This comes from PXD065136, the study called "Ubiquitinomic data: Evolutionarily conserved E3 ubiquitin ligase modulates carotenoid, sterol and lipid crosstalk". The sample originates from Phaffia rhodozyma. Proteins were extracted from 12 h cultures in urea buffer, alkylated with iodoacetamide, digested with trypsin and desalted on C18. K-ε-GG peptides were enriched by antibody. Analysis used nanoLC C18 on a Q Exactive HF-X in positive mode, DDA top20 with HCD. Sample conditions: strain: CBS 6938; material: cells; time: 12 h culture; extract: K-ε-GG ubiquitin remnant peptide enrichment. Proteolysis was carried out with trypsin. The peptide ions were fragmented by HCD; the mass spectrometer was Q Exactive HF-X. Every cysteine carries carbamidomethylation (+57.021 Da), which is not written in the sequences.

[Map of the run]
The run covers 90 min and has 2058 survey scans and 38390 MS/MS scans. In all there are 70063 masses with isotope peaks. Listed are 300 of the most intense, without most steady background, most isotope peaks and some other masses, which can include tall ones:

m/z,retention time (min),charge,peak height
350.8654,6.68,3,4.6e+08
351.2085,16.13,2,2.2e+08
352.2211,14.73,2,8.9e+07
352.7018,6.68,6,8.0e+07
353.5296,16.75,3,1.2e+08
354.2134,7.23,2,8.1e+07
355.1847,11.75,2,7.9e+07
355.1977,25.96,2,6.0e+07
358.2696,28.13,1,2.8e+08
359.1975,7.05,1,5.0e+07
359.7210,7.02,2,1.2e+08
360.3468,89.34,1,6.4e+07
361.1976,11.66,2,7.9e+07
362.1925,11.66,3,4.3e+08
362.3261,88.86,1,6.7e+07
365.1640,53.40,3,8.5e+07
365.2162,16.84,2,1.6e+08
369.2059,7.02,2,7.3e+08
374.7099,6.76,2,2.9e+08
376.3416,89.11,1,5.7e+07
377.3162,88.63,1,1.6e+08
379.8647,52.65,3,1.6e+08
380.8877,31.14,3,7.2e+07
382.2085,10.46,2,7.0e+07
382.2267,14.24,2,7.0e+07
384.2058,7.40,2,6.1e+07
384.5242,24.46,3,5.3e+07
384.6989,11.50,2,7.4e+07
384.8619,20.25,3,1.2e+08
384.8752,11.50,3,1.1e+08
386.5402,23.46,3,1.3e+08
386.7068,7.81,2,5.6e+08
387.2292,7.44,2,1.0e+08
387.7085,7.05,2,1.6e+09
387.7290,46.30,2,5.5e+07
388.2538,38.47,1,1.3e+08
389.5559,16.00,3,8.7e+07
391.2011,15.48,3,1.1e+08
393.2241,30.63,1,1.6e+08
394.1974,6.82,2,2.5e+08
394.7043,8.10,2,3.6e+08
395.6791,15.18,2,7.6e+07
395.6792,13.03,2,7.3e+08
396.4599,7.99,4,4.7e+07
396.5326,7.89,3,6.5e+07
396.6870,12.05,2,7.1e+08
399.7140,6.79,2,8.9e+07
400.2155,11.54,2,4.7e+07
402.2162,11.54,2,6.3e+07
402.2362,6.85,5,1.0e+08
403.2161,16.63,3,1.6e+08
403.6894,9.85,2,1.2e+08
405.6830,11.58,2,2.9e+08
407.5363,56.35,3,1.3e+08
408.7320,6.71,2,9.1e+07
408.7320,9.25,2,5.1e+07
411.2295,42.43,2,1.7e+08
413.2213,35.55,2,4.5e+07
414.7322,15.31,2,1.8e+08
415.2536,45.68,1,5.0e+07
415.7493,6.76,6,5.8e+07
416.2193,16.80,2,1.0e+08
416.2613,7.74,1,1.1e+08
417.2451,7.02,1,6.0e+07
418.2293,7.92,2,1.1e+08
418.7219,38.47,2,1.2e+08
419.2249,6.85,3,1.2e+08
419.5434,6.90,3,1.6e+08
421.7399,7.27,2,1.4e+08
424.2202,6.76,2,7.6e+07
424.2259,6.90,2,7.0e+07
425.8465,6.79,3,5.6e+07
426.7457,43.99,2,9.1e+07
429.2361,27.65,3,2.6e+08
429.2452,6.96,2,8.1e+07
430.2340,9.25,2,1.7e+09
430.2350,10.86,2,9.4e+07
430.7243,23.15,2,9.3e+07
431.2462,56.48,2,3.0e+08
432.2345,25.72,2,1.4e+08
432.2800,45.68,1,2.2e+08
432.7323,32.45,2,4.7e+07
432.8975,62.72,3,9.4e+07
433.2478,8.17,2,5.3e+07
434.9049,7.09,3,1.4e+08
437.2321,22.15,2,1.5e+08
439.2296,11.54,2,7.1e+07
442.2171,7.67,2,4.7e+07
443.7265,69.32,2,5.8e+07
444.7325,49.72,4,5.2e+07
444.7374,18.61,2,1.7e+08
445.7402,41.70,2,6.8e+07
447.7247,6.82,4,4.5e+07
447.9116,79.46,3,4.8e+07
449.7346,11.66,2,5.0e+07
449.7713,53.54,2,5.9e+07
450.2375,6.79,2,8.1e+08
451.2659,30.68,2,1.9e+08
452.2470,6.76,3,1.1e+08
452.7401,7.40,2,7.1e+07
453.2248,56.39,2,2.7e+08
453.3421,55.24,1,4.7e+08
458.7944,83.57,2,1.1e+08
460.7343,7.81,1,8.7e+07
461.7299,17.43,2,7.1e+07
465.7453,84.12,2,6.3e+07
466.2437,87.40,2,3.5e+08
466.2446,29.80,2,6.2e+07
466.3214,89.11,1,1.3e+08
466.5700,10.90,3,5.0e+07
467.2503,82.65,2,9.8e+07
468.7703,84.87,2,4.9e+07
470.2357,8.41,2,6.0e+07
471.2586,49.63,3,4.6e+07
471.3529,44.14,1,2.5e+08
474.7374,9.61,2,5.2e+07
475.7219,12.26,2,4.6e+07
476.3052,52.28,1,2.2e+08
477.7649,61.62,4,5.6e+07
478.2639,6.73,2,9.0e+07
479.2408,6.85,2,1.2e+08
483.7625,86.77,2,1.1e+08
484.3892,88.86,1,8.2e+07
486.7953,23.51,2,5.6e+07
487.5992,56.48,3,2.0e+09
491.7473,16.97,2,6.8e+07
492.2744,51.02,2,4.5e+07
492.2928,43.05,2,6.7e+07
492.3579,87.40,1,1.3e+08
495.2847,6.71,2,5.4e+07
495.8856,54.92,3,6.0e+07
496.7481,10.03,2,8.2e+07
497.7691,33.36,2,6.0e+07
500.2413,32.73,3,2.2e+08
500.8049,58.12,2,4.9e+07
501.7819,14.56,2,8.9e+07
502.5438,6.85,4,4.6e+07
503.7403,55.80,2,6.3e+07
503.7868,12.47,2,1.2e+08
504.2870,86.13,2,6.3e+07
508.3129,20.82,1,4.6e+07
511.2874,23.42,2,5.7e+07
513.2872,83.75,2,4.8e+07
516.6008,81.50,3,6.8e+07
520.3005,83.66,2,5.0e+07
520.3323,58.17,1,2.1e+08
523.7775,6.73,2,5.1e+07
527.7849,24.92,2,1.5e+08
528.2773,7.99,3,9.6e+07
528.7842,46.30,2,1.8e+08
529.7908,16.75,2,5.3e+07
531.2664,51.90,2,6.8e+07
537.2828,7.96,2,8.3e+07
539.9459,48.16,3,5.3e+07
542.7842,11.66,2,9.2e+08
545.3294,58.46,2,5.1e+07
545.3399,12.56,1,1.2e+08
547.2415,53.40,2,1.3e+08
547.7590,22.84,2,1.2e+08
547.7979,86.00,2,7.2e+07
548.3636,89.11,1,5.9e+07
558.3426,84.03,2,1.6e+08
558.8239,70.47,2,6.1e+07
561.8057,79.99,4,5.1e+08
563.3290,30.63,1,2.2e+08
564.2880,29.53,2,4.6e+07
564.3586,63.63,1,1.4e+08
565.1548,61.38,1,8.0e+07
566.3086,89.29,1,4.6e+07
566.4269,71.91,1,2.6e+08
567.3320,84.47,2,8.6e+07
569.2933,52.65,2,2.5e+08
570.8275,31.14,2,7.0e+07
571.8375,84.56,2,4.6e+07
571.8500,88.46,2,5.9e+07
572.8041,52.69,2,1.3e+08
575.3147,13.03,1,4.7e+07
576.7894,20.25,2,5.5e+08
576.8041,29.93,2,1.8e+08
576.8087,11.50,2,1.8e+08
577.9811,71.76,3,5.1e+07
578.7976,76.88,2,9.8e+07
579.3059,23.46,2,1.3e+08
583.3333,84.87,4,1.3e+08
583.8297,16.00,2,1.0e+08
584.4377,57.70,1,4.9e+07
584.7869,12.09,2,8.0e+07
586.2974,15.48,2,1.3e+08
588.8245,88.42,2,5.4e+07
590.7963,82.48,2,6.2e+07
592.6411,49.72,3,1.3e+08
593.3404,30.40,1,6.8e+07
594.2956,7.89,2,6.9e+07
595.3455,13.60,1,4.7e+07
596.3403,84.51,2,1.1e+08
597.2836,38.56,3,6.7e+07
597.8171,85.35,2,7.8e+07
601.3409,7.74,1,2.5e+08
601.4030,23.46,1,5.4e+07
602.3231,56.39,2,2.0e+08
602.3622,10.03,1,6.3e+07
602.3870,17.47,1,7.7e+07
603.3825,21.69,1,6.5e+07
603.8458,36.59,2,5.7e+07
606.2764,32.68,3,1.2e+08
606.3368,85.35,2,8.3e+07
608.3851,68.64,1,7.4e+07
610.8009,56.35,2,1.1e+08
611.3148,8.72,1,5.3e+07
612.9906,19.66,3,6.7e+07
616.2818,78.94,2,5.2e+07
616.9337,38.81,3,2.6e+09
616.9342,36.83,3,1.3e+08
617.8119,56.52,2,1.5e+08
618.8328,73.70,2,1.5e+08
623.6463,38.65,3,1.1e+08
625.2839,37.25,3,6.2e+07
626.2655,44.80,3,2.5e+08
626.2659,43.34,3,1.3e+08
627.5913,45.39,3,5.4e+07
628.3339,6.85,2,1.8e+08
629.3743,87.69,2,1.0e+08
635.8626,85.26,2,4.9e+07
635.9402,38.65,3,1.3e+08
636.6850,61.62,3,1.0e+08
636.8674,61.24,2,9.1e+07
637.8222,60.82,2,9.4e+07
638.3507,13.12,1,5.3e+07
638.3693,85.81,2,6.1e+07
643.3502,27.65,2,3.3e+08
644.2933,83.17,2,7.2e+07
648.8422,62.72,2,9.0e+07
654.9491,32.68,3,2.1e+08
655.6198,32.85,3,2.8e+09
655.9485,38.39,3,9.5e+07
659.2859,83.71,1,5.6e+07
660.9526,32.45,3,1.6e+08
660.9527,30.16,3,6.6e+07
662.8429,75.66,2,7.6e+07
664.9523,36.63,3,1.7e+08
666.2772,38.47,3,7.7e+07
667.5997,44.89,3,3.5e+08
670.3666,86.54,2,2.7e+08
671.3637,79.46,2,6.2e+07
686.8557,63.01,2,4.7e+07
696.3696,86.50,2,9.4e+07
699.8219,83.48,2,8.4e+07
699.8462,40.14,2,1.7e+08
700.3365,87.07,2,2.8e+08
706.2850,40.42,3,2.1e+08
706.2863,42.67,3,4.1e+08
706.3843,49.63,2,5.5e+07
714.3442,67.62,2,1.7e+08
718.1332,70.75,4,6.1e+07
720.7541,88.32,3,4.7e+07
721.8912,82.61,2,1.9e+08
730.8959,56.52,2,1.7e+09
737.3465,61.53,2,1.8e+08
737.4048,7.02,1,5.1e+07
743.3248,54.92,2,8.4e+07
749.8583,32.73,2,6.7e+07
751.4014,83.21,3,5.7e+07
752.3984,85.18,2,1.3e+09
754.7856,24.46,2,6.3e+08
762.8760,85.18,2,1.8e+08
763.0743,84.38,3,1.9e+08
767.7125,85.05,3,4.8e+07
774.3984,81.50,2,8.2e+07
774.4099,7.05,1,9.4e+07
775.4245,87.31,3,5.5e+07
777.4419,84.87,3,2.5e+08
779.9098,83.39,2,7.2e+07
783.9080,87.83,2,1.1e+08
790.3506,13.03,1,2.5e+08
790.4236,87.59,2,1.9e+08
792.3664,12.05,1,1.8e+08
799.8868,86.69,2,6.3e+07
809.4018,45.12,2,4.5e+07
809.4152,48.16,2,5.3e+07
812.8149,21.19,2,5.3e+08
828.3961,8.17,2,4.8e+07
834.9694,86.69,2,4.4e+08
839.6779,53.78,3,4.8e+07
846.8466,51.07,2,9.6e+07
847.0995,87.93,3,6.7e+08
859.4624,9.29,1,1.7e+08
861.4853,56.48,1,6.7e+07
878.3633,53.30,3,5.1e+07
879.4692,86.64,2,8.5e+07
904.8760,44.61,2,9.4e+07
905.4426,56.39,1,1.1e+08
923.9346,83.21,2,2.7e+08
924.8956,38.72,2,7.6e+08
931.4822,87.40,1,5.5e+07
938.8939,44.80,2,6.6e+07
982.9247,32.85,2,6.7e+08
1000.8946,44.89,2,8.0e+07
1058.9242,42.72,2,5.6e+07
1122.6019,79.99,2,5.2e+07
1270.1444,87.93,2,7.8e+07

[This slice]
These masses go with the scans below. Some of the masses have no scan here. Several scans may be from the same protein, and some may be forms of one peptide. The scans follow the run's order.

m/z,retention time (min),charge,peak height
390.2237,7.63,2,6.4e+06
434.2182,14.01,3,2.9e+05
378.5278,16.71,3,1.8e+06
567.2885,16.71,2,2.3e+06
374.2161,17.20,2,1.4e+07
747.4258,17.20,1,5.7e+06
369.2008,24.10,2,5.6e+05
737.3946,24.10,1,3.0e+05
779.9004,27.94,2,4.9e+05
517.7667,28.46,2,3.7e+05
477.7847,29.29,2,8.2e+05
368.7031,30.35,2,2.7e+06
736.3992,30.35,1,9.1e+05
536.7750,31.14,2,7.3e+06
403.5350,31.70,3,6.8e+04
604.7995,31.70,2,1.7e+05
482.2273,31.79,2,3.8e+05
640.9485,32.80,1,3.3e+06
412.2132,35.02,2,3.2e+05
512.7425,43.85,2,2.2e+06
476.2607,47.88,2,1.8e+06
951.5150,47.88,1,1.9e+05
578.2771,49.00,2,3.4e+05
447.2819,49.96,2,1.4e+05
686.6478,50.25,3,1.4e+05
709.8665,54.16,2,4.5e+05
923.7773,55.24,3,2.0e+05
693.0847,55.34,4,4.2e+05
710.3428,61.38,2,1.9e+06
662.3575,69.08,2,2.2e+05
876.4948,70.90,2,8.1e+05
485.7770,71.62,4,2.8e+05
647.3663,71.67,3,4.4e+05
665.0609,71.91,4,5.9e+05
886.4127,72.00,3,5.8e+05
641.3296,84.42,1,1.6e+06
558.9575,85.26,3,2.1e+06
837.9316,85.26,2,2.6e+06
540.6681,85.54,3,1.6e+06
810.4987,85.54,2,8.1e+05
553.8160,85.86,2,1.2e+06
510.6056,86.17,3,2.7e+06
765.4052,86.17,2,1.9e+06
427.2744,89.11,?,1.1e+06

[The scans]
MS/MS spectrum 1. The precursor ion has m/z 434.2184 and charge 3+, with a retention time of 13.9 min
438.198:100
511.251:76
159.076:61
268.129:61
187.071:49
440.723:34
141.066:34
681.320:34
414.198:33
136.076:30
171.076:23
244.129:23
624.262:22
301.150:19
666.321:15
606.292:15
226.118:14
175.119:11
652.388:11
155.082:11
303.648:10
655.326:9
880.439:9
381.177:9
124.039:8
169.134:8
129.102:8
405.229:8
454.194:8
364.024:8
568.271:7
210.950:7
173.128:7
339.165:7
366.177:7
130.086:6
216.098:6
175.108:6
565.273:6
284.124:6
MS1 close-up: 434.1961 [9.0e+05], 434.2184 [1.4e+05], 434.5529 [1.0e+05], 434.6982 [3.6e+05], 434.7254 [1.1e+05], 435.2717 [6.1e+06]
Match: YGTVPQSHGAGAR
Confidence in the match: very likely, 90%
From: non-specific serine/threonine protein kinase (A0A0F7SHA9, Phaffia rhodozyma)
Interpreted peaks:
m/z 136.076: imm(Y)
m/z 175.119: y1
m/z 440.723: y9++
m/z 655.326: y7
m/z 880.439: y9

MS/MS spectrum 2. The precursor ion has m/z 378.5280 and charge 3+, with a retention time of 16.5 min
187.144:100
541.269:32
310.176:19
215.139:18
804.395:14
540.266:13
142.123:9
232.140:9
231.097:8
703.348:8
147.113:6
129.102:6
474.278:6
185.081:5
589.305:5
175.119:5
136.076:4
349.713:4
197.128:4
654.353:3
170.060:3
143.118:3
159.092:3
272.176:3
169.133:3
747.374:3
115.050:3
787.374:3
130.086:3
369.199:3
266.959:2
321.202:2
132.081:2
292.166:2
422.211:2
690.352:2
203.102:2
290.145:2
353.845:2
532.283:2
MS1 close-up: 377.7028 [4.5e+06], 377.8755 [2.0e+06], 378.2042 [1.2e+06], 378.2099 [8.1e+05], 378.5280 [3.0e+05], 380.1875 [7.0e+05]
Match: WIASGSK(gg)DR
Confidence in the match: very likely, 90%
From: Tup1p (TUP1, A0A1I9Q751, Phaffia rhodozyma)
Interpreted peaks:
m/z 159.092: imm(W)
m/z 175.119: y1
m/z 272.176: a2
m/z 290.145: y2
m/z 532.283: y3

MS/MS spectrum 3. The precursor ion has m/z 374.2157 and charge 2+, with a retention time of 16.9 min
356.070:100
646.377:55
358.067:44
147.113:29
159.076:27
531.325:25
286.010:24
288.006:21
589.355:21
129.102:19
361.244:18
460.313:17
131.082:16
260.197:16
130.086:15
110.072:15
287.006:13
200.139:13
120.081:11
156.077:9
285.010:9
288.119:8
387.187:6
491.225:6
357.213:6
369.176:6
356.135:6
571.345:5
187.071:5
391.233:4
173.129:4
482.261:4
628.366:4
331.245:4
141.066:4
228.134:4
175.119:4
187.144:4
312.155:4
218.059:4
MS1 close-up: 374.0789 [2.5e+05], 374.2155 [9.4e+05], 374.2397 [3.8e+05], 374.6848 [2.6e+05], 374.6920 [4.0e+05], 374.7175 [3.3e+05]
Match: TGEVTLK
Confidence in the match: near certain, 99%
From: Succinate dehydrogenase [ubiquinone] flavoprotein subunit, mitochondrial (A0A0F7SV99, Phaffia rhodozyma)
Interpreted peaks:
m/z 129.102: y1-H2O
m/z 130.086: y1-NH3
m/z 131.082: a2
m/z 141.066: b2-H2O
m/z 147.113: y1
m/z 159.076: b2
m/z 187.071: internal GE
m/z 260.197: y2
m/z 288.119: b3
m/z 361.244: y3
m/z 369.176: b4-H2O
m/z 387.187: b4
m/z 460.313: y4
m/z 571.345: y5-H2O
m/z 589.355: y5
m/z 628.366: y6-H2O
m/z 646.377: y6

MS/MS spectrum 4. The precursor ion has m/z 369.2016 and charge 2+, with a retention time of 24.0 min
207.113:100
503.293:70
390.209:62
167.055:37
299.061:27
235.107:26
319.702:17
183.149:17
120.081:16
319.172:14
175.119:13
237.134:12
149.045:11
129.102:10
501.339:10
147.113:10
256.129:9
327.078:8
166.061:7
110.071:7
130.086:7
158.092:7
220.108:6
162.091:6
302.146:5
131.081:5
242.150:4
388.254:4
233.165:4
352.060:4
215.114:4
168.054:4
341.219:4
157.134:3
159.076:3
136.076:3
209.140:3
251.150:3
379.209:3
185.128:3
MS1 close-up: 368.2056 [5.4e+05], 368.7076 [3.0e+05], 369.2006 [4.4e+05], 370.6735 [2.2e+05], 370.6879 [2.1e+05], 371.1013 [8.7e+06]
Match: SFIASGR
Confidence in the match: very likely, 95%
From: WD40 repeat protein (A0A0F7SRQ3, Phaffia rhodozyma)
Interpreted peaks:
m/z 120.081: imm(F)
m/z 131.081: internal AS-CO
m/z 157.134: internal IA-CO
m/z 158.092: y1-NH3
m/z 159.076: internal AS
m/z 175.119: y1
m/z 185.128: internal IA
m/z 207.113: a2
m/z 215.114: y2-NH3
m/z 235.107: b2
m/z 302.146: y3-NH3
m/z 319.172: y3
m/z 390.209: y4
m/z 503.293: y5

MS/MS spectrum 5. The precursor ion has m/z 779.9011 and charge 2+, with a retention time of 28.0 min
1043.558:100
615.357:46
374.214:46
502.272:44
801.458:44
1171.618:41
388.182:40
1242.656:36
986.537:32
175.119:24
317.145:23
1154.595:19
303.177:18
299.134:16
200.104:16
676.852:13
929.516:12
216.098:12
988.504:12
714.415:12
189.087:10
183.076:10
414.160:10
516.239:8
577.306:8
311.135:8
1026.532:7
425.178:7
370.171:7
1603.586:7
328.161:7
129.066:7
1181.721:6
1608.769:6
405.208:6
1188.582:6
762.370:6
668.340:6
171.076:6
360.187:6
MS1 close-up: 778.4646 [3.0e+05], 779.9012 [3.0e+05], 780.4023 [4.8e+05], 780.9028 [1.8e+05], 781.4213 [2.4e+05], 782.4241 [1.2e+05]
Match: TSQAQGGQSVLQAQR
Confidence in the match: near certain, 99%
From: Inner centromere protein, ARK-binding domain (A0A0F7SRH5, Phaffia rhodozyma)
Interpreted peaks:
m/z 171.076: b2-H2O
m/z 175.119: y1
m/z 189.087: b2
m/z 200.104: internal QA
m/z 216.098: internal SQ
m/z 299.134: b3-H2O
m/z 303.177: y2
m/z 317.145: b3
m/z 328.161: internal QAQ
m/z 360.187: a4
m/z 370.171: b4-H2O
m/z 374.214: y3
m/z 388.182: b4
m/z 502.272: y4
m/z 516.239: b5
m/z 577.306: y11-H2O++
m/z 615.357: y5
m/z 676.852: y13-H2O++
m/z 801.458: y7
m/z 929.516: y8
m/z 986.537: y9
m/z 1026.532: y10-NH3
m/z 1043.558: y10
m/z 1154.595: y11-NH3
m/z 1171.618: y11
m/z 1242.656: y12

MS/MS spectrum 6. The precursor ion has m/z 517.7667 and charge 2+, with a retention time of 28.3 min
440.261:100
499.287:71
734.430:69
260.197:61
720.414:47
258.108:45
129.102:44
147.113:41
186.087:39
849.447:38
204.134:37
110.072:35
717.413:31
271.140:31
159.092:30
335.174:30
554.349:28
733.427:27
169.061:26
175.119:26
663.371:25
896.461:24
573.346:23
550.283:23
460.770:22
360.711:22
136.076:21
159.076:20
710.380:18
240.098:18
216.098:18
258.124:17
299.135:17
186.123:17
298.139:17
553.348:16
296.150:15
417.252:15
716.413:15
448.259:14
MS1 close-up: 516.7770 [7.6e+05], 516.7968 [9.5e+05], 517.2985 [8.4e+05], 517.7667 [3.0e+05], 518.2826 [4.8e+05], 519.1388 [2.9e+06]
Match: GQWIQSTSK
Confidence in the match: near certain, 99%
From: WD40 repeat protein (A0A0F7SRQ3, Phaffia rhodozyma)
Interpreted peaks:
m/z 129.102: y1-H2O
m/z 147.113: y1
m/z 159.092: imm(W)
m/z 169.061: b2-NH3
m/z 186.087: b2
m/z 550.283: y5
m/z 663.371: y6
m/z 849.447: y7
Probably co-isolated: TGGTYIPPAR (2+, m/z 516.78): b2 159.076, y1 175.119, b3 216.098, y4 440.261, y5 553.348, y6 716.413

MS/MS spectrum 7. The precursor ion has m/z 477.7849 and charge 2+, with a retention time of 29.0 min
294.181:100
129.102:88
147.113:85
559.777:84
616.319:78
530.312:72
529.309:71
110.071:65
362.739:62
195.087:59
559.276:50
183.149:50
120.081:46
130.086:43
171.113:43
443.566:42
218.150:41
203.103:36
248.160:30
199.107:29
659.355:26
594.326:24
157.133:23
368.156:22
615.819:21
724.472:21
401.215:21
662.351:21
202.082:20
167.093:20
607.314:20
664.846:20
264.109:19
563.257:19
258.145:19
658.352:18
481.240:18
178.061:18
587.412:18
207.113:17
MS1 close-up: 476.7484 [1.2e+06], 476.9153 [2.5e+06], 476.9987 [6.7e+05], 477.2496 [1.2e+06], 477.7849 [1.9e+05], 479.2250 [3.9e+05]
Match: TEHLLITK
Confidence in the match: near certain, 99%
From: YCII-related (A0A0F7SEQ9, Phaffia rhodozyma)
Interpreted peaks:
m/z 110.071: imm(H)
m/z 129.102: y1-H2O
m/z 130.086: y1-NH3
m/z 147.113: y1
m/z 203.103: a2
m/z 248.160: y2
m/z 362.739: y6++
m/z 368.156: b3
m/z 481.240: b4
m/z 587.412: y5
m/z 594.326: b5
m/z 724.472: y6

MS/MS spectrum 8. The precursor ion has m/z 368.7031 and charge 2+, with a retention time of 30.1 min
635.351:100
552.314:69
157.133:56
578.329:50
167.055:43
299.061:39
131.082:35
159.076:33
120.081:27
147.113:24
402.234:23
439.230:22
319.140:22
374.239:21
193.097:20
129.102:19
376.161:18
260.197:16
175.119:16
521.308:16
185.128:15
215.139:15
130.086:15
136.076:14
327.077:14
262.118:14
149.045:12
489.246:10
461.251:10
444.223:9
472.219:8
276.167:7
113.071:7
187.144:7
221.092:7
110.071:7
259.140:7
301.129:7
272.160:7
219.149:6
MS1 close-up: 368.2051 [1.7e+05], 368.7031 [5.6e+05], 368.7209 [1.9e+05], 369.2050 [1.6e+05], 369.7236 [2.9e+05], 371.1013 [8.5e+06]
Match: TGGFNIK
Confidence in the match: near certain, 99%
From: non-specific serine/threonine protein kinase (A0A0F7SHA9, Phaffia rhodozyma)
Interpreted peaks:
m/z 120.081: imm(F)
m/z 129.102: y1-H2O
m/z 130.086: y1-NH3
m/z 131.082: a2
m/z 147.113: y1
m/z 159.076: b2
m/z 260.197: y2
m/z 262.118: internal GGF
m/z 319.140: internal GFN
m/z 374.239: y3
m/z 376.161: internal GGFN
m/z 521.308: y4
m/z 578.329: y5
m/z 635.351: y6

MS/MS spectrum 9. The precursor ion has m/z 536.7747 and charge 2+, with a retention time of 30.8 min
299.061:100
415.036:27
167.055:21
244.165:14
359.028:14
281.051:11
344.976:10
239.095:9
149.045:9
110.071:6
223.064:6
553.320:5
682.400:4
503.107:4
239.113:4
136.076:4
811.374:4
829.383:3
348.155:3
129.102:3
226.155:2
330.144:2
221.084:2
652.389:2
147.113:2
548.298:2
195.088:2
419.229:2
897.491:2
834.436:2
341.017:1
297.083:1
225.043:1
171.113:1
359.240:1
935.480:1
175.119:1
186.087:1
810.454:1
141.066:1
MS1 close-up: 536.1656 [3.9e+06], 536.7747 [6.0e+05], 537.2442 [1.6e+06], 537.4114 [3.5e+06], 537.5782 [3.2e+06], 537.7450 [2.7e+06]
Match: HTLSFQDPK
Confidence in the match: very likely, 90%
From: Succinate dehydrogenase [ubiquinone] flavoprotein subunit, mitochondrial (A0A0F7SV99, Phaffia rhodozyma)
Interpreted peaks:
m/z 110.071: imm(H)
m/z 129.102: y1-H2O
m/z 147.113: y1
m/z 226.155: y2-H2O
m/z 239.113: b2
m/z 244.165: y2
m/z 811.374: b7-H2O
m/z 829.383: b7
m/z 834.436: y7
m/z 935.480: y8

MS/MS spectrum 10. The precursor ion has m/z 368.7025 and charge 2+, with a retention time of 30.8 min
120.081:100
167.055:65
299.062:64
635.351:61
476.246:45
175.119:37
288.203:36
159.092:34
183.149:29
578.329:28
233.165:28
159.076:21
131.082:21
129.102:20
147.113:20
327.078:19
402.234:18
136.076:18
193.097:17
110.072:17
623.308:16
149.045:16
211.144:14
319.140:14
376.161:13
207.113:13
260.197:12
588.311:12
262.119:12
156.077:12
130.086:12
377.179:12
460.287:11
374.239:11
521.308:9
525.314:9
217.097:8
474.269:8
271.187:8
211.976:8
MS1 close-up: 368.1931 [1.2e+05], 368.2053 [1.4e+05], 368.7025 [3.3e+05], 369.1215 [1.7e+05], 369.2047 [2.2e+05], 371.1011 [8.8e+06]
The same precursor as scan 8. Recurring here: scan 8's b2, y1, y2, y3, y4, y5 and y6.
Match: TGGFNIK
Confidence in the match: near certain, 99%
From: non-specific serine/threonine protein kinase (A0A0F7SHA9, Phaffia rhodozyma)
Interpreted peaks:
m/z 120.081: imm(F)
m/z 129.102: y1-H2O
m/z 130.086: y1-NH3
m/z 131.082: a2
m/z 147.113: y1
m/z 159.076: b2
m/z 260.197: y2
m/z 262.119: internal GGF
m/z 319.140: internal GFN
m/z 374.239: y3
m/z 376.161: internal GGFN
m/z 521.308: y4
m/z 578.329: y5
m/z 635.351: y6

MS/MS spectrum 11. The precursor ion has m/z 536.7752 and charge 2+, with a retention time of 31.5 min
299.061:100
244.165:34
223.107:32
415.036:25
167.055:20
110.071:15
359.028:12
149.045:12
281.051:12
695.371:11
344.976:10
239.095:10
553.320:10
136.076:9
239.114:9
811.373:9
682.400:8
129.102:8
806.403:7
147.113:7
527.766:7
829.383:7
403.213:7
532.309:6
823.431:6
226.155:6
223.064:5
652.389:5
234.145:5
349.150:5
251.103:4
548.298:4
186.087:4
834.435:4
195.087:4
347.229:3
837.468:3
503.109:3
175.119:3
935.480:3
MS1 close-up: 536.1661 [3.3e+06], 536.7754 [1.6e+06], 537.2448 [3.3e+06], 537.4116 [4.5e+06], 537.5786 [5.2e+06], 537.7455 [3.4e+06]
The same precursor as scan 9. Shared peaks include scan 9's b2, b7, y1, y2, y7 and y8.
Match: HTLSFQDPK
Confidence in the match: near certain, 99%
From: Succinate dehydrogenase [ubiquinone] flavoprotein subunit, mitochondrial (A0A0F7SV99, Phaffia rhodozyma)
Interpreted peaks:
m/z 110.071: imm(H)
m/z 129.102: y1-H2O
m/z 147.113: y1
m/z 226.155: y2-H2O
m/z 239.114: b2
m/z 244.165: y2
m/z 527.766: parent-H2O++
m/z 811.373: b7-H2O
m/z 829.383: b7
m/z 834.435: y7
m/z 935.480: y8
Probably co-isolated: SYQYGQISK (2+, m/z 537.27): y2 234.145, b2 251.103, y3 347.229, y5 532.309, y6 695.371, y7 823.431

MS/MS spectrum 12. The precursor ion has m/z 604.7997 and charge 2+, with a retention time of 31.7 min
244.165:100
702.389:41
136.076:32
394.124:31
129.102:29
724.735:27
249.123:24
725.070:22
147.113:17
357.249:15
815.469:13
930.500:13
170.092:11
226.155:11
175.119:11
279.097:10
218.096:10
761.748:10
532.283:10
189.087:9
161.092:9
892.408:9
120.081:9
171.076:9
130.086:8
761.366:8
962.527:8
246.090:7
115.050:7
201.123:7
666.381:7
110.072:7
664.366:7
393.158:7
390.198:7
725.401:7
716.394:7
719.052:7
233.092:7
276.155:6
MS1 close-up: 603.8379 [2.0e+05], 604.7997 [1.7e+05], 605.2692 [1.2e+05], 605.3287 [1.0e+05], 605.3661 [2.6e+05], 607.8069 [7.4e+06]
Match: YDDIGIK(gg)DR
Confidence in the match: near certain, 99%
From: Succinate dehydrogenase [ubiquinone] flavoprotein subunit, mitochondrial (A0A0F7SV99, Phaffia rhodozyma)
Interpreted peaks:
m/z 136.076: imm(Y)
m/z 175.119: y1
m/z 279.097: b2
m/z 394.124: b3
m/z 532.283: y3
m/z 702.389: y5
m/z 815.469: y6
m/z 930.500: y7

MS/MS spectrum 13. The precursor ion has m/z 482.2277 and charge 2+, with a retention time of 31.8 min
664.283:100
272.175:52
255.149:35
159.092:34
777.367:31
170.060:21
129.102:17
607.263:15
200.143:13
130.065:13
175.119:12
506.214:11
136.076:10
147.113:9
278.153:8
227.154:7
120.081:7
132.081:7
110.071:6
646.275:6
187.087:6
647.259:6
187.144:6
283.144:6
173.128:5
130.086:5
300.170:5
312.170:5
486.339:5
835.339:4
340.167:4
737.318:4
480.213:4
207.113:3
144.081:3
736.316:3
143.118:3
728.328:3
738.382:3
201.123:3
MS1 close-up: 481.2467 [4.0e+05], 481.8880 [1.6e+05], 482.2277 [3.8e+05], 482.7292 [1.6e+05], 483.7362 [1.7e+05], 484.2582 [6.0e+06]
Match: WLGTGCNR
Confidence in the match: near certain, 99%
From: Tup1p (TUP1, A0A1I9Q751, Phaffia rhodozyma)
Interpreted peaks:
m/z 159.092: imm(W)
m/z 175.119: y1
m/z 272.175: a2
m/z 300.170: b2
m/z 506.214: y4
m/z 607.263: y5
m/z 646.275: y6-H2O
m/z 647.259: y6-NH3
m/z 664.283: y6
m/z 777.367: y7

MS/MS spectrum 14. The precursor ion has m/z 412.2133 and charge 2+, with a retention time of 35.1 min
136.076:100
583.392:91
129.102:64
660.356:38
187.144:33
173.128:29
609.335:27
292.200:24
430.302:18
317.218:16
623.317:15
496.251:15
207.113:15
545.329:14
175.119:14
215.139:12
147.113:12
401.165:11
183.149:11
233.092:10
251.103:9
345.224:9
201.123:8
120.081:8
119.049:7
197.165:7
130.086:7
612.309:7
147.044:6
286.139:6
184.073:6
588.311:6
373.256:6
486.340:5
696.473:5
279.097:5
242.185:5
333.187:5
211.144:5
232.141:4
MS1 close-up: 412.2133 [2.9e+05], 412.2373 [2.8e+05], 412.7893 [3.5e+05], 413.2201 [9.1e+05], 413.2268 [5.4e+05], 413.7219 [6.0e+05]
Against scan 12, the neutral mass is about 385.17 Da lighter. The peaks in common include that scan's b2. Shifted by that mass: scan 12's y3 to 147.113 (y1 here), y5 to 317.218 (y3 here), y6 to 430.302 (y4 here), y7 to 545.329 (y5 here).
Match: YDDIGIK
Confidence in the match: near certain, 99%
From: Succinate dehydrogenase [ubiquinone] flavoprotein subunit, mitochondrial (A0A0F7SV99, Phaffia rhodozyma)
Interpreted peaks:
m/z 129.102: y1-H2O
m/z 130.086: y1-NH3
m/z 136.076: imm(Y)
m/z 147.113: y1
m/z 242.185: y2-H2O
m/z 251.103: a2
m/z 279.097: b2
m/z 286.139: internal DIG
m/z 317.218: y3
m/z 401.165: internal DDIG
m/z 430.302: y4
m/z 545.329: y5
m/z 660.356: y6

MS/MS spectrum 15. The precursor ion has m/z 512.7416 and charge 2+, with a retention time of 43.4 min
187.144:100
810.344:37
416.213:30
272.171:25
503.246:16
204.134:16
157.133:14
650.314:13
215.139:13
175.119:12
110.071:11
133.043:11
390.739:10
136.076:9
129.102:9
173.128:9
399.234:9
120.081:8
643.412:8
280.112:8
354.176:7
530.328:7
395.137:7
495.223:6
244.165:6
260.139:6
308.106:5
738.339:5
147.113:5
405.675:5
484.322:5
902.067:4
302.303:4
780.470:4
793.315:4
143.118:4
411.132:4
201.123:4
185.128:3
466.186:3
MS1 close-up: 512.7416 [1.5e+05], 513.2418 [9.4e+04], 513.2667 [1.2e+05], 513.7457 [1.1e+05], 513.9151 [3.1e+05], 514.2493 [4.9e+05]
Match: TICFSPDGK
Confidence in the match: near certain, 99%
From: Tup1p (TUP1, A0A1I9Q751, Phaffia rhodozyma)
Interpreted peaks:
m/z 120.081: imm(F)
m/z 129.102: y1-H2O
m/z 133.043: imm(C(cam))
m/z 147.113: y1
m/z 187.144: a2
m/z 204.134: y2
m/z 215.139: b2
m/z 280.112: internal CF-CO
m/z 308.106: internal CF
m/z 395.137: internal CFS
m/z 405.675: y7++
m/z 416.213: y4
m/z 503.246: y5
m/z 650.314: y6
m/z 793.315: y7-NH3
m/z 810.344: y7

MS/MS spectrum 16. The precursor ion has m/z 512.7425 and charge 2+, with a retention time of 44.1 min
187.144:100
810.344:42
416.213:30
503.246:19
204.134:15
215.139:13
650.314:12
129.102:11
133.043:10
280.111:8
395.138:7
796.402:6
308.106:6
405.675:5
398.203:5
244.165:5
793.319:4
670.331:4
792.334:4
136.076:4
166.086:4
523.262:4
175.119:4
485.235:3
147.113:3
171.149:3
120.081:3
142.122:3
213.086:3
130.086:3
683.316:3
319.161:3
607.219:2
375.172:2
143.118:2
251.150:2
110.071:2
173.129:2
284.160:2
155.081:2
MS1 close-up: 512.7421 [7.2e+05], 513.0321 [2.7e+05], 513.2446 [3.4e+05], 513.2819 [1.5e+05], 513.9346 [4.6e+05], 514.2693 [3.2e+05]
Same precursor as scan 15. Shared peaks include scan 15's b2, y1, y2, y4, y5, y6, y7 and y7++.
Match: TICFSPDGK
Confidence in the match: near certain, 99%
From: Tup1p (TUP1, A0A1I9Q751, Phaffia rhodozyma)
Interpreted peaks:
m/z 120.081: imm(F)
m/z 129.102: y1-H2O
m/z 130.086: y1-NH3
m/z 133.043: imm(C(cam))
m/z 147.113: y1
m/z 187.144: a2
m/z 204.134: y2
m/z 213.086: internal PD
m/z 215.139: b2
m/z 280.111: internal CF-CO
m/z 308.106: internal CF
m/z 319.161: y3
m/z 375.172: b3
m/z 395.138: internal CFS
m/z 398.203: y4-H2O
m/z 405.675: y7++
m/z 416.213: y4
m/z 485.235: y5-H2O
m/z 503.246: y5
m/z 650.314: y6
m/z 792.334: y7-H2O
m/z 793.319: y7-NH3
m/z 810.344: y7

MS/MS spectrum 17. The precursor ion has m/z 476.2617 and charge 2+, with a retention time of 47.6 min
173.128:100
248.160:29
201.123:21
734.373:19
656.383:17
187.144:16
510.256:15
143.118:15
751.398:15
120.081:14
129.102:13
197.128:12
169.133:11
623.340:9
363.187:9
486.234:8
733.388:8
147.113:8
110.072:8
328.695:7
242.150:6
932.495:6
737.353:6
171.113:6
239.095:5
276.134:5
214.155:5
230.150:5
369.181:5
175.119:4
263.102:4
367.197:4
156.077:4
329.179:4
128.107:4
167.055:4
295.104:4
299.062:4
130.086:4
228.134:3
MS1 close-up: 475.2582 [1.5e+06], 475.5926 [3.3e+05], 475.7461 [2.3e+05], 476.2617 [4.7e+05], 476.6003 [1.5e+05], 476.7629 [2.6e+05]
Match: TVQIFDTK
Confidence in the match: near certain, 99%
From: Tup1p (TUP1, A0A1I9Q751, Phaffia rhodozyma)
Interpreted peaks:
m/z 120.081: imm(F)
m/z 129.102: y1-H2O
m/z 130.086: y1-NH3
m/z 147.113: y1
m/z 173.128: a2
m/z 201.123: b2
m/z 214.155: internal QI-CO
m/z 228.134: internal VQ
m/z 230.150: y2-H2O
m/z 242.150: internal QI
m/z 248.160: y2
m/z 263.102: internal FD
m/z 329.179: b3
m/z 363.187: y3
m/z 367.197: y6-H2O++
m/z 510.256: y4
m/z 623.340: y5
m/z 733.388: y6-H2O
m/z 734.373: y6-NH3
m/z 751.398: y6

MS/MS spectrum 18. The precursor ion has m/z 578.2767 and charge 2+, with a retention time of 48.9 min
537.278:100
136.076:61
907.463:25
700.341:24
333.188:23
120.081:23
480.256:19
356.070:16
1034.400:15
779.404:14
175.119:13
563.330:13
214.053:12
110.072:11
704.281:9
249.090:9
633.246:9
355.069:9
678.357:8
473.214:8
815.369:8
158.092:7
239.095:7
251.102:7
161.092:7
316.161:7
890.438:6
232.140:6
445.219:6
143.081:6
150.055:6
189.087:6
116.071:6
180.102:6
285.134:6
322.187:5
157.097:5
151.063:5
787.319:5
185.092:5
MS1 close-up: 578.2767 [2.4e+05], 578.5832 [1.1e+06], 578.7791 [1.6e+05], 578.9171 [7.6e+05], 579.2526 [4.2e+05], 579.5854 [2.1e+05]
Match: TM(ox)QTDAAVFR
Confidence in the match: near certain, 99%
From: Succinate dehydrogenase [ubiquinone] flavoprotein subunit, mitochondrial (A0A0F7SV99, Phaffia rhodozyma)
Interpreted peaks:
m/z 120.081: imm(F)
m/z 158.092: y1-NH3
m/z 175.119: y1
m/z 185.092: b2-CH4SO
m/z 249.090: b2
m/z 322.187: y2
m/z 563.330: y5
m/z 678.357: y6
m/z 779.404: y7
m/z 890.438: y8-NH3
m/z 907.463: y8

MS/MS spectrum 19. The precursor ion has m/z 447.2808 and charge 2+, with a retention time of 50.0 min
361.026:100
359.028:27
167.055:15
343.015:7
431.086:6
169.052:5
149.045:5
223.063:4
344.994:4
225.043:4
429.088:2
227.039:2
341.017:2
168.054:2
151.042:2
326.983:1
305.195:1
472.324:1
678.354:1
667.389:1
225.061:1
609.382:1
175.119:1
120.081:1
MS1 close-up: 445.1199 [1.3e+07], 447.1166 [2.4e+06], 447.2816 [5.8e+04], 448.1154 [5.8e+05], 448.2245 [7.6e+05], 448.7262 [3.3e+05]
Match: IIELLHR
Confidence in the match: very likely, 90%
From: Thiamine pyrophosphokinase (A0A0F7SM55, Phaffia rhodozyma)
Interpreted peaks:
m/z 175.119: y1
m/z 667.389: y5

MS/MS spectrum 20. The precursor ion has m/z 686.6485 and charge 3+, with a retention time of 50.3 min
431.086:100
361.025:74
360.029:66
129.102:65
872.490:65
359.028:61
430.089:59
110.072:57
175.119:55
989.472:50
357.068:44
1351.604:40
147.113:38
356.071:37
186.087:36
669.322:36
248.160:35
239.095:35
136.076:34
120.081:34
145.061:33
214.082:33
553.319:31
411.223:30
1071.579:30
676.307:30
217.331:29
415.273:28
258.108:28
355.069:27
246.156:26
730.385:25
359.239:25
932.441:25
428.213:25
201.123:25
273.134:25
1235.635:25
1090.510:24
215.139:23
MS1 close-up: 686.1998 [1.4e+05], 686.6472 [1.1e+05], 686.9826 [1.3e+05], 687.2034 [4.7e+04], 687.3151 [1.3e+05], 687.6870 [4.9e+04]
Match: GSSSTSSISSSTGSDLHFGEK
Confidence in the match: very likely, 90%
From: non-specific serine/threonine protein kinase (A0A0F7SHA9, Phaffia rhodozyma)
Interpreted peaks:
m/z 110.072: imm(H)
m/z 120.081: imm(F)
m/z 129.102: y1-H2O
m/z 145.061: b2
m/z 147.113: y1
m/z 214.082: b3-H2O
m/z 676.307: y13++
m/z 730.385: y6
m/z 932.441: y8
m/z 989.472: y9
m/z 1090.510: y10
m/z 1351.604: y13

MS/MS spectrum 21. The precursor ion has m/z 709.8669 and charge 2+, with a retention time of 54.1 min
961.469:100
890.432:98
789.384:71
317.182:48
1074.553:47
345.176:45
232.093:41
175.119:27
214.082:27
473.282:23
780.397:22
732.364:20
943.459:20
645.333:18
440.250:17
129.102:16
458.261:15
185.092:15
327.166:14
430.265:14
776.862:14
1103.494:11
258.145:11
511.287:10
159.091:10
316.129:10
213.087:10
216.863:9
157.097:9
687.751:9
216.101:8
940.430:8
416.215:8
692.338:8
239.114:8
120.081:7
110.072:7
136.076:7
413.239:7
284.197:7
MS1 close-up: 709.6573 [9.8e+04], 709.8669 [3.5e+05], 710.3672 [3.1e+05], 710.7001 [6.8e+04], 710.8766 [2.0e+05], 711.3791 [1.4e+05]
Match: SSGLLATGSGDLNAR
Confidence in the match: near certain, 99%
From: Tup1p (TUP1, A0A1I9Q751, Phaffia rhodozyma)
Interpreted peaks:
m/z 175.119: y1
m/z 214.082: b3-H2O
m/z 232.093: b3
m/z 258.145: internal SGL
m/z 284.197: internal GLL
m/z 317.182: a4
m/z 327.166: b4-H2O
m/z 345.176: b4
m/z 430.265: a5
m/z 440.250: b5-H2O
m/z 458.261: b5
m/z 473.282: y4
m/z 511.287: b6-H2O
m/z 645.333: y6
m/z 732.364: y7
m/z 789.384: y8
m/z 890.432: y9
m/z 943.459: y10-H2O
m/z 961.469: y10
m/z 1074.553: y11

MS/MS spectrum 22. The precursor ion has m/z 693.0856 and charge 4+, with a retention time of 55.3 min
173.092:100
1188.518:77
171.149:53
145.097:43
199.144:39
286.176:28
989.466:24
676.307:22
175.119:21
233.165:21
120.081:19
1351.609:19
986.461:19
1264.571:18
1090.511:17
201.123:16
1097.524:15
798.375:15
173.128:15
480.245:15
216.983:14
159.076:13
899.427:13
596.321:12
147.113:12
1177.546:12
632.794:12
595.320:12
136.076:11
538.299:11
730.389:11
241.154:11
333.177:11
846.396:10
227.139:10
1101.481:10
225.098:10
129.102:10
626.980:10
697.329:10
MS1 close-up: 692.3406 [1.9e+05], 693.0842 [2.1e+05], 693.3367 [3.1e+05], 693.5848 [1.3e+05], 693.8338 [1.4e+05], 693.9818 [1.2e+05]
Compared with scan 20, this peptide measures about 711.39 Da heavier. Recurring here: scan 20's y1, y6, y9, y10, y13 and y13++.
Match: TALPSK(gg)GSSSTSSISSSTGSDLHFGEK
Confidence in the match: very likely, 90%
From: non-specific serine/threonine protein kinase (A0A0F7SHA9, Phaffia rhodozyma)
Interpreted peaks:
m/z 120.081: imm(F)
m/z 129.102: y1-H2O
m/z 145.097: a2
m/z 147.113: y1
m/z 159.076: internal TG
m/z 173.092: b2
m/z 173.128: internal SI-CO
m/z 201.123: internal SI
m/z 286.176: b3
m/z 333.177: y3
m/z 480.245: y4
m/z 632.794: y12++
m/z 676.307: y13++
m/z 730.389: y6
m/z 989.466: y9
m/z 1090.511: y10
m/z 1177.546: y11
m/z 1264.571: y12
m/z 1351.609: y13

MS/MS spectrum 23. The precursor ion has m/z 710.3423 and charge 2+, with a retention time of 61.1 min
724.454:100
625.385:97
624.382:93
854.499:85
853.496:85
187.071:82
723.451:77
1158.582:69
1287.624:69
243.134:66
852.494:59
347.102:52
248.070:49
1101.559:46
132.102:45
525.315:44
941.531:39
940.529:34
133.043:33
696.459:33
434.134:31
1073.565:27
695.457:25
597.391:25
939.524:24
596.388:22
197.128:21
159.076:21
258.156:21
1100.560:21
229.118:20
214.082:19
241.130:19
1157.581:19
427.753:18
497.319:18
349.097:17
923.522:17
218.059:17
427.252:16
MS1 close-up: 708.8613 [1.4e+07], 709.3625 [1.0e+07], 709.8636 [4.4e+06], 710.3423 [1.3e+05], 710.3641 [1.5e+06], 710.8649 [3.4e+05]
Match: GVIANTLDEAECK
Confidence in the match: toss-up, 60%
From: Succinate dehydrogenase [ubiquinone] flavoprotein subunit, mitochondrial (A0A0F7SV99, Phaffia rhodozyma), if the peptide is right
Interpreted peaks:
m/z 133.043: imm(C(cam))
Probably co-isolated: TRGPIVVESCGEI (2+, m/z 708.86): y1 132.102, b2 258.156, b5 525.315, b6 624.382, b7 723.451, b8 852.494, b9 939.524

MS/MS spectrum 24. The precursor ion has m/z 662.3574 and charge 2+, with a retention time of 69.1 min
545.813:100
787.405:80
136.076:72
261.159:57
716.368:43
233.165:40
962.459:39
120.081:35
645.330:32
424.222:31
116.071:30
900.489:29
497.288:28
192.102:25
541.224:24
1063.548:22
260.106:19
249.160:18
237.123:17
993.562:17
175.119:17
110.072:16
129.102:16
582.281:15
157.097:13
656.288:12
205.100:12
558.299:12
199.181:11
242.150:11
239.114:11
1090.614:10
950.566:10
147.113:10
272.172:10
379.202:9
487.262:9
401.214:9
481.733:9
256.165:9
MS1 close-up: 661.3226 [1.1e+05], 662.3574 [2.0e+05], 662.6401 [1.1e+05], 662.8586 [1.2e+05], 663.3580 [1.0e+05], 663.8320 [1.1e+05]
Match: LFYIAASATNPR
Confidence in the match: near certain, 99%
From: WD40 repeat protein (A0A0F7SRQ3, Phaffia rhodozyma)
Interpreted peaks:
m/z 120.081: imm(F)
m/z 136.076: imm(Y)
m/z 175.119: y1
m/z 233.165: a2
m/z 256.165: internal IAA
m/z 261.159: b2
m/z 272.172: y2
m/z 424.222: b3
m/z 487.262: y4
m/z 558.299: y5
m/z 645.330: y6
m/z 716.368: y7
m/z 787.405: y8
m/z 900.489: y9
m/z 1063.548: y10

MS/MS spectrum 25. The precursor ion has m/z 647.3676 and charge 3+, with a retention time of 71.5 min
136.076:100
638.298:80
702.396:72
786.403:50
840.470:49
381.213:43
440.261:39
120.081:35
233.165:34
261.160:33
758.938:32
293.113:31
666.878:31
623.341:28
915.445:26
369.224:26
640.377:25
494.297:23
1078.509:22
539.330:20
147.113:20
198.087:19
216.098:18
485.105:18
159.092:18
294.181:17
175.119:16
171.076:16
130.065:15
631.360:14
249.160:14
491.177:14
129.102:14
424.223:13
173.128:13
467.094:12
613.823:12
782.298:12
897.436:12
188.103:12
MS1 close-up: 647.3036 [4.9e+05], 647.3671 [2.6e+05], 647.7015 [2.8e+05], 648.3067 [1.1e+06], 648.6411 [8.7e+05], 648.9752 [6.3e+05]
Against scan 24, this peptide measures about 616.38 Da heavier. Shared peaks include that scan's b2, b3 and y1.
Match: LFYIAASATNPRPHLIR
Confidence in the match: very likely, 90%
From: WD40 repeat protein (A0A0F7SRQ3, Phaffia rhodozyma)
Interpreted peaks:
m/z 120.081: imm(F)
m/z 136.076: imm(Y)
m/z 175.119: y1
m/z 233.165: a2
m/z 261.160: b2
m/z 424.223: b3
m/z 631.360: y11++
m/z 666.878: y12++
m/z 702.396: y13++
m/z 758.938: y14++
m/z 840.470: y15++
Probably co-isolated: QSYEYEISFK (2+, m/z 647.30): y1 147.113, b2 216.098, y2 294.181, y3 381.213, y4 494.297, y5 623.341, y6 786.403, y7 915.445, y8 1078.509

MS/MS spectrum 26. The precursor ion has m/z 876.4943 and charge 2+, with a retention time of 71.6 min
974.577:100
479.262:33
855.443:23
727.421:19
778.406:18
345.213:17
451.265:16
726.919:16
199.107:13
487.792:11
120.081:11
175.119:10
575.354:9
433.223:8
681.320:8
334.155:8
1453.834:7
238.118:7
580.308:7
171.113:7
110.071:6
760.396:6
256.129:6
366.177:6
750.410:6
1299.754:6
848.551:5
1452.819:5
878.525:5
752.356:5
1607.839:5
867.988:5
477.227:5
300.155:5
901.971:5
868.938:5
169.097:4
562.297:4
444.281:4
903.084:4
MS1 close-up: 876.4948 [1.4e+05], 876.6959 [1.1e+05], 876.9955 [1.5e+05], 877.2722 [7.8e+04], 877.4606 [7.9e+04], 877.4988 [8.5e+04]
Match: TPTPGPGGIPPPPVGGVVR
Confidence in the match: toss-up, 60%
From: Tup1p (TUP1, A0A1I9Q751, Phaffia rhodozyma), if the peptide is right
Interpreted peaks:
m/z 171.113: a2
m/z 175.119: y1
m/z 199.107: b2
m/z 238.118: internal TPG-H2O
m/z 256.129: internal TPG
m/z 300.155: b3
m/z 366.177: internal PGPGG
m/z 479.262: internal PGPGGI
m/z 487.792: y10++
m/z 726.919: y16++
m/z 727.421: y16++ M+1
m/z 750.410: a9
m/z 760.396: b9-H2O
m/z 778.406: b9
m/z 974.577: y10
m/z 1452.819: y16
m/z 1453.834: y16 M+1

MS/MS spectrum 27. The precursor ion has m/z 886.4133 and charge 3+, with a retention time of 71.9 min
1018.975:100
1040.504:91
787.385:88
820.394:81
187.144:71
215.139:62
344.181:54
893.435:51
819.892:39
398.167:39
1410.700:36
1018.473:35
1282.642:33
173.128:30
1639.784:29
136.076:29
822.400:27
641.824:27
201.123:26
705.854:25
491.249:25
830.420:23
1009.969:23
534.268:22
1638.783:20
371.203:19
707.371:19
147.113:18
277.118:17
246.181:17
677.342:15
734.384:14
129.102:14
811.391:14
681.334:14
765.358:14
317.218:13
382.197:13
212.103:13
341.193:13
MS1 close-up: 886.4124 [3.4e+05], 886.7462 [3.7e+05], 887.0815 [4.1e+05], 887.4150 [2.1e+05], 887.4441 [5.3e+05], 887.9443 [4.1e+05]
Match: TLEFMPNGEPGTGYGACHNVLAGHK
Confidence in the match: very likely, 90%
From: Tup1p (TUP1, A0A1I9Q751, Phaffia rhodozyma)
Interpreted peaks:
m/z 129.102: y1-H2O
m/z 136.076: imm(Y)
m/z 147.113: y1
m/z 187.144: a2
m/z 215.139: b2
m/z 341.193: y3
m/z 344.181: b3
m/z 398.167: internal PNGE
m/z 491.249: b4
m/z 819.892: y16++
m/z 1009.969: y20-NH3++
m/z 1018.473: y20++
m/z 1638.783: y16
m/z 1639.784: y16 M+1

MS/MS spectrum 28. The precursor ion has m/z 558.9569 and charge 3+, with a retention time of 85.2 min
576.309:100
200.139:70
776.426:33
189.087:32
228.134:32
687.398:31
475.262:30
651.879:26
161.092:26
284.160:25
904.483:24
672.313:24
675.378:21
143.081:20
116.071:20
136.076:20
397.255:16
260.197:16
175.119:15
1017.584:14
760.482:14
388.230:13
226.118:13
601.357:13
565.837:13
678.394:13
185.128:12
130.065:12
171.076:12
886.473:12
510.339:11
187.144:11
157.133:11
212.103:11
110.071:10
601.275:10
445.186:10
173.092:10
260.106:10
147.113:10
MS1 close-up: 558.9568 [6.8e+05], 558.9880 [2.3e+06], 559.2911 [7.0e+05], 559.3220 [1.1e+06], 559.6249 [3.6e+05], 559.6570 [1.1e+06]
Match: NIMQNAVQTVTSAAAR
Confidence in the match: near certain, 99%
From: Succinate dehydrogenase [ubiquinone] flavoprotein subunit, mitochondrial (A0A0F7SV99, Phaffia rhodozyma)
Interpreted peaks:
m/z 143.081: internal AA
m/z 161.092: internal TS-CO
m/z 171.076: internal TS-H2O
m/z 175.119: y1
m/z 189.087: internal TS
m/z 200.139: a2
m/z 228.134: b2
m/z 260.106: internal MQ
m/z 388.230: y4
m/z 445.186: internal MQNA
m/z 475.262: y5
m/z 576.309: y6
m/z 601.275: b5
m/z 672.313: b6
m/z 675.378: y7
m/z 776.426: y8
m/z 886.473: y9-H2O
m/z 904.483: y9

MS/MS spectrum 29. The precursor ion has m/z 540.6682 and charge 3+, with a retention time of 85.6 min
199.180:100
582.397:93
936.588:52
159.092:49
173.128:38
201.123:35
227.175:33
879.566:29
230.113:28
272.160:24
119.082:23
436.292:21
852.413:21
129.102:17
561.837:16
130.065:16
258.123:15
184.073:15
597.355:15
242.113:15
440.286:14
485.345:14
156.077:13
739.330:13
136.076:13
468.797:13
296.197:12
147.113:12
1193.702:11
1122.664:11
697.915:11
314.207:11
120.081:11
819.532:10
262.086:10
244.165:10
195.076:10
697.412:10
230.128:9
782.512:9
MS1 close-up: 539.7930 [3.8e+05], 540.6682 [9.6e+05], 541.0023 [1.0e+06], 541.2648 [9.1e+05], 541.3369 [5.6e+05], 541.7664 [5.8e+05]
Match: LLSIAWGPSLPPLKK
Confidence in the match: near certain, 99%
From: WD40 repeat protein (A0A0F7SRQ3, Phaffia rhodozyma)
Interpreted peaks:
m/z 129.102: y1-H2O
m/z 147.113: y1
m/z 159.092: imm(W)
m/z 173.128: internal LS-CO
m/z 199.180: a2
m/z 201.123: internal LS
m/z 227.175: b2
m/z 230.128: internal AW-CO
m/z 242.113: internal GPS
m/z 258.123: internal AW
m/z 272.160: internal SIA
m/z 296.197: b3-H2O
m/z 314.207: b3
m/z 436.292: internal PPLK
m/z 440.286: y8++
m/z 468.797: y9++
m/z 485.345: y4
m/z 561.837: y10++
m/z 582.397: y5
m/z 597.355: y11++
m/z 697.412: y13++
m/z 697.915: y13++ M+1
m/z 782.512: y7
m/z 879.566: y8
m/z 936.588: y9
m/z 1122.664: y10
m/z 1193.702: y11

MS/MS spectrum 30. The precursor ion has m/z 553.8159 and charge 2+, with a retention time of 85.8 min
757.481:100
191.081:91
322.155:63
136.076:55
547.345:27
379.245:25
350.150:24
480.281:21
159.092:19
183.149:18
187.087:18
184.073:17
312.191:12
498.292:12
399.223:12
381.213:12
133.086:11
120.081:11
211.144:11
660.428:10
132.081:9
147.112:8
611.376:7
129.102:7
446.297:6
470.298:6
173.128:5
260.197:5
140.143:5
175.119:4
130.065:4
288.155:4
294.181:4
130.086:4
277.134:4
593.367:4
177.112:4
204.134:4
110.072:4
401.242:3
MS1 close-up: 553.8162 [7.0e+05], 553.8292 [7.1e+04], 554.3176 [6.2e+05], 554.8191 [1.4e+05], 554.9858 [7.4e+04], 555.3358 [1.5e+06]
Match: YWPITSVLK
Confidence in the match: near certain, 99%
From: non-specific serine/threonine protein kinase (A0A0F7SHA9, Phaffia rhodozyma)
Interpreted peaks:
m/z 129.102: y1-H2O
m/z 130.086: y1-NH3
m/z 136.076: imm(Y)
m/z 147.112: y1
m/z 159.092: imm(W)
m/z 183.149: internal PI-CO
m/z 211.144: internal PI
m/z 260.197: y2
m/z 288.155: internal TSV
m/z 294.181: internal PIT-H2O
m/z 312.191: internal PIT
m/z 322.155: a2
m/z 350.150: b2
m/z 379.245: y7++
m/z 399.223: internal PITS
m/z 401.242: internal ITSV
m/z 446.297: y4
m/z 498.292: internal PITSV
m/z 547.345: y5
m/z 611.376: internal PITSVL
m/z 660.428: y6
m/z 757.481: y7

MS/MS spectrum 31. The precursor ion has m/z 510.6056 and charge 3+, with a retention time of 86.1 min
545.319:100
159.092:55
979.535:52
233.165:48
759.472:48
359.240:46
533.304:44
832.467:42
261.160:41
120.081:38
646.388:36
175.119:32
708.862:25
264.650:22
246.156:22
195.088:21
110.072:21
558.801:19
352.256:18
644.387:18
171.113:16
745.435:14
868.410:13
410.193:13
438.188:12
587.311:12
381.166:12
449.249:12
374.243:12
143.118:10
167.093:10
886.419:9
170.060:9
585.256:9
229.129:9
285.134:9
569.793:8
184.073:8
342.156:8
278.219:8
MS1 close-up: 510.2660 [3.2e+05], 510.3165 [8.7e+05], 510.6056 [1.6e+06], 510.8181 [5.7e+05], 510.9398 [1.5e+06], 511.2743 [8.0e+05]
Match: LGWGHFSTVWLAR
Confidence in the match: near certain, 99%
From: non-specific serine/threonine protein kinase (A0A0F7SHA9, Phaffia rhodozyma)
Interpreted peaks:
m/z 110.072: imm(H)
m/z 120.081: imm(F)
m/z 143.118: a2
m/z 159.092: imm(W)
m/z 167.093: internal GH-CO
m/z 171.113: b2
m/z 175.119: y1
m/z 195.088: internal GH
m/z 229.129: y2-NH3
m/z 246.156: y2
m/z 264.650: y4-NH3++
m/z 285.134: internal HF
m/z 342.156: internal GHF
m/z 359.240: y3
m/z 381.166: internal WGH
m/z 438.188: internal GWGH
m/z 545.319: y4
m/z 558.801: y9++
m/z 587.311: y10++
m/z 644.387: y5
m/z 708.862: y12++
m/z 745.435: y6
m/z 832.467: y7
m/z 868.410: b8-H2O
m/z 886.419: b8
m/z 979.535: y8

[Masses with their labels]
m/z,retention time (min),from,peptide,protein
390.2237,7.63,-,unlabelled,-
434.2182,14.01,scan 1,YGTVPQSHGAGAR,non-specific serine/threonine protein kinase (A0A0F7SHA9)
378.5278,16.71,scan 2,WIASGSK(gg)DR,TUP1
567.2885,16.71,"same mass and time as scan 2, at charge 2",WIASGSK(gg)DR,TUP1
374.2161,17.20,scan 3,TGEVTLK,"Succinate dehydrogenase [ubiquinone] flavoprotein subunit, mitochondrial (A0A0F7SV99)"
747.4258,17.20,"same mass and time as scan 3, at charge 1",TGEVTLK,"Succinate dehydrogenase [ubiquinone] flavoprotein subunit, mitochondrial (A0A0F7SV99)"
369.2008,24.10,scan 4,SFIASGR,WD40 repeat protein (A0A0F7SRQ3)
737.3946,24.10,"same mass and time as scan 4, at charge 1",SFIASGR,WD40 repeat protein (A0A0F7SRQ3)
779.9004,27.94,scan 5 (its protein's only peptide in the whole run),TSQAQGGQSVLQAQR,"Inner centromere protein, ARK-binding domain (A0A0F7SRH5) (rests on one peptide)"
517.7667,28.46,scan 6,GQWIQSTSK,WD40 repeat protein (A0A0F7SRQ3)
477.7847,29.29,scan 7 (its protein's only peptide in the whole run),TEHLLITK,YCII-related (A0A0F7SEQ9) (rests on one peptide)
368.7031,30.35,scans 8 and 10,TGGFNIK,non-specific serine/threonine protein kinase (A0A0F7SHA9)
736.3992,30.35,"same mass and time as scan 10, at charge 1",TGGFNIK,non-specific serine/threonine protein kinase (A0A0F7SHA9)
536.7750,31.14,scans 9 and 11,HTLSFQDPK,"Succinate dehydrogenase [ubiquinone] flavoprotein subunit, mitochondrial (A0A0F7SV99)"
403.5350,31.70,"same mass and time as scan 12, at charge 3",YDDIGIK(gg)DR,"Succinate dehydrogenase [ubiquinone] flavoprotein subunit, mitochondrial (A0A0F7SV99)"
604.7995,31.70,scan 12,YDDIGIK(gg)DR,"Succinate dehydrogenase [ubiquinone] flavoprotein subunit, mitochondrial (A0A0F7SV99)"
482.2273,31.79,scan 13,WLGTGCNR,TUP1
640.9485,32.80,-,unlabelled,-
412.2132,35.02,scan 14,YDDIGIK,"Succinate dehydrogenase [ubiquinone] flavoprotein subunit, mitochondrial (A0A0F7SV99)"
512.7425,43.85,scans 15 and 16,TICFSPDGK,TUP1
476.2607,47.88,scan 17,TVQIFDTK,TUP1
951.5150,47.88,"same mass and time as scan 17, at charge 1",TVQIFDTK,TUP1
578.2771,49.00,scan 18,TM(ox)QTDAAVFR,"Succinate dehydrogenase [ubiquinone] flavoprotein subunit, mitochondrial (A0A0F7SV99)"
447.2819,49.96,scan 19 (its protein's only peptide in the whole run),IIELLHR,Thiamine pyrophosphokinase (A0A0F7SM55) (rests on one peptide)
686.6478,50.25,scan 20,GSSSTSSISSSTGSDLHFGEK,non-specific serine/threonine protein kinase (A0A0F7SHA9)
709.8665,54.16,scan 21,SSGLLATGSGDLNAR,TUP1
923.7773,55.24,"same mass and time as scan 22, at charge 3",TALPSK(gg)GSSSTSSISSSTGSDLHFGEK,non-specific serine/threonine protein kinase (A0A0F7SHA9)
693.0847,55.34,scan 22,TALPSK(gg)GSSSTSSISSSTGSDLHFGEK,non-specific serine/threonine protein kinase (A0A0F7SHA9)
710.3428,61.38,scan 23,GVIANTLDEAECK (uncertain),"Succinate dehydrogenase [ubiquinone] flavoprotein subunit, mitochondrial (A0A0F7SV99), if the peptide is right"
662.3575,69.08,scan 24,LFYIAASATNPR,WD40 repeat protein (A0A0F7SRQ3)
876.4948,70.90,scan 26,TPTPGPGGIPPPPVGGVVR (uncertain),"TUP1, if the peptide is right"
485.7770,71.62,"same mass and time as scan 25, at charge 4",LFYIAASATNPRPHLIR,WD40 repeat protein (A0A0F7SRQ3)
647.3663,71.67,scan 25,LFYIAASATNPRPHLIR,WD40 repeat protein (A0A0F7SRQ3)
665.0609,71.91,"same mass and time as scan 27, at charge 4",TLEFMPNGEPGTGYGACHNVLAGHK,TUP1
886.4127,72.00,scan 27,TLEFMPNGEPGTGYGACHNVLAGHK,TUP1
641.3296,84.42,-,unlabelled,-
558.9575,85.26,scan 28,NIMQNAVQTVTSAAAR,"Succinate dehydrogenase [ubiquinone] flavoprotein subunit, mitochondrial (A0A0F7SV99)"
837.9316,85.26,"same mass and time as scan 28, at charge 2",NIMQNAVQTVTSAAAR,"Succinate dehydrogenase [ubiquinone] flavoprotein subunit, mitochondrial (A0A0F7SV99)"
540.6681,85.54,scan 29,LLSIAWGPSLPPLKK,WD40 repeat protein (A0A0F7SRQ3)
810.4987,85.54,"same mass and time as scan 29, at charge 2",LLSIAWGPSLPPLKK,WD40 repeat protein (A0A0F7SRQ3)
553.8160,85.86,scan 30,YWPITSVLK,non-specific serine/threonine protein kinase (A0A0F7SHA9)
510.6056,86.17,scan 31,LGWGHFSTVWLAR,non-specific serine/threonine protein kinase (A0A0F7SHA9)
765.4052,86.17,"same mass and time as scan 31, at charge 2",LGWGHFSTVWLAR,non-specific serine/threonine protein kinase (A0A0F7SHA9)
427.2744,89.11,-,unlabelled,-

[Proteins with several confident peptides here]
- Scans 1, 8, 10, 20, 22, 30 and 31: 6 peptides of non-specific serine/threonine protein kinase (A0A0F7SHA9, Phaffia rhodozyma). These scans cover residues 98-110, 333-359, 492-504, 651-659 and 778-784 of its 785 residues.
- Scans 2, 13, 15, 16, 17, 21 and 27: 6 peptides of Tup1p (TUP1, A0A1I9Q751, Phaffia rhodozyma). These scans cover residues 367-382, 405-413, 578-602, 616-624 and 655-669 of its 678 residues. Scan 26 may belong here too.
- Scans 3, 9, 11, 12, 14, 18 and 28: 6 peptides of Succinate dehydrogenase [ubiquinone] flavoprotein subunit, mitochondrial (A0A0F7SV99, Phaffia rhodozyma). These scans cover residues 510-519, 538-546, 562-577 and 600-615 of its 639 residues. Scan 23 may belong here too.
- Scans 4, 6, 24, 25 and 29: 5 peptides of WD40 repeat protein (A0A0F7SRQ3, Phaffia rhodozyma). These scans cover residues 99-105, 190-204, 358-366 and 535-551 of its 906 residues.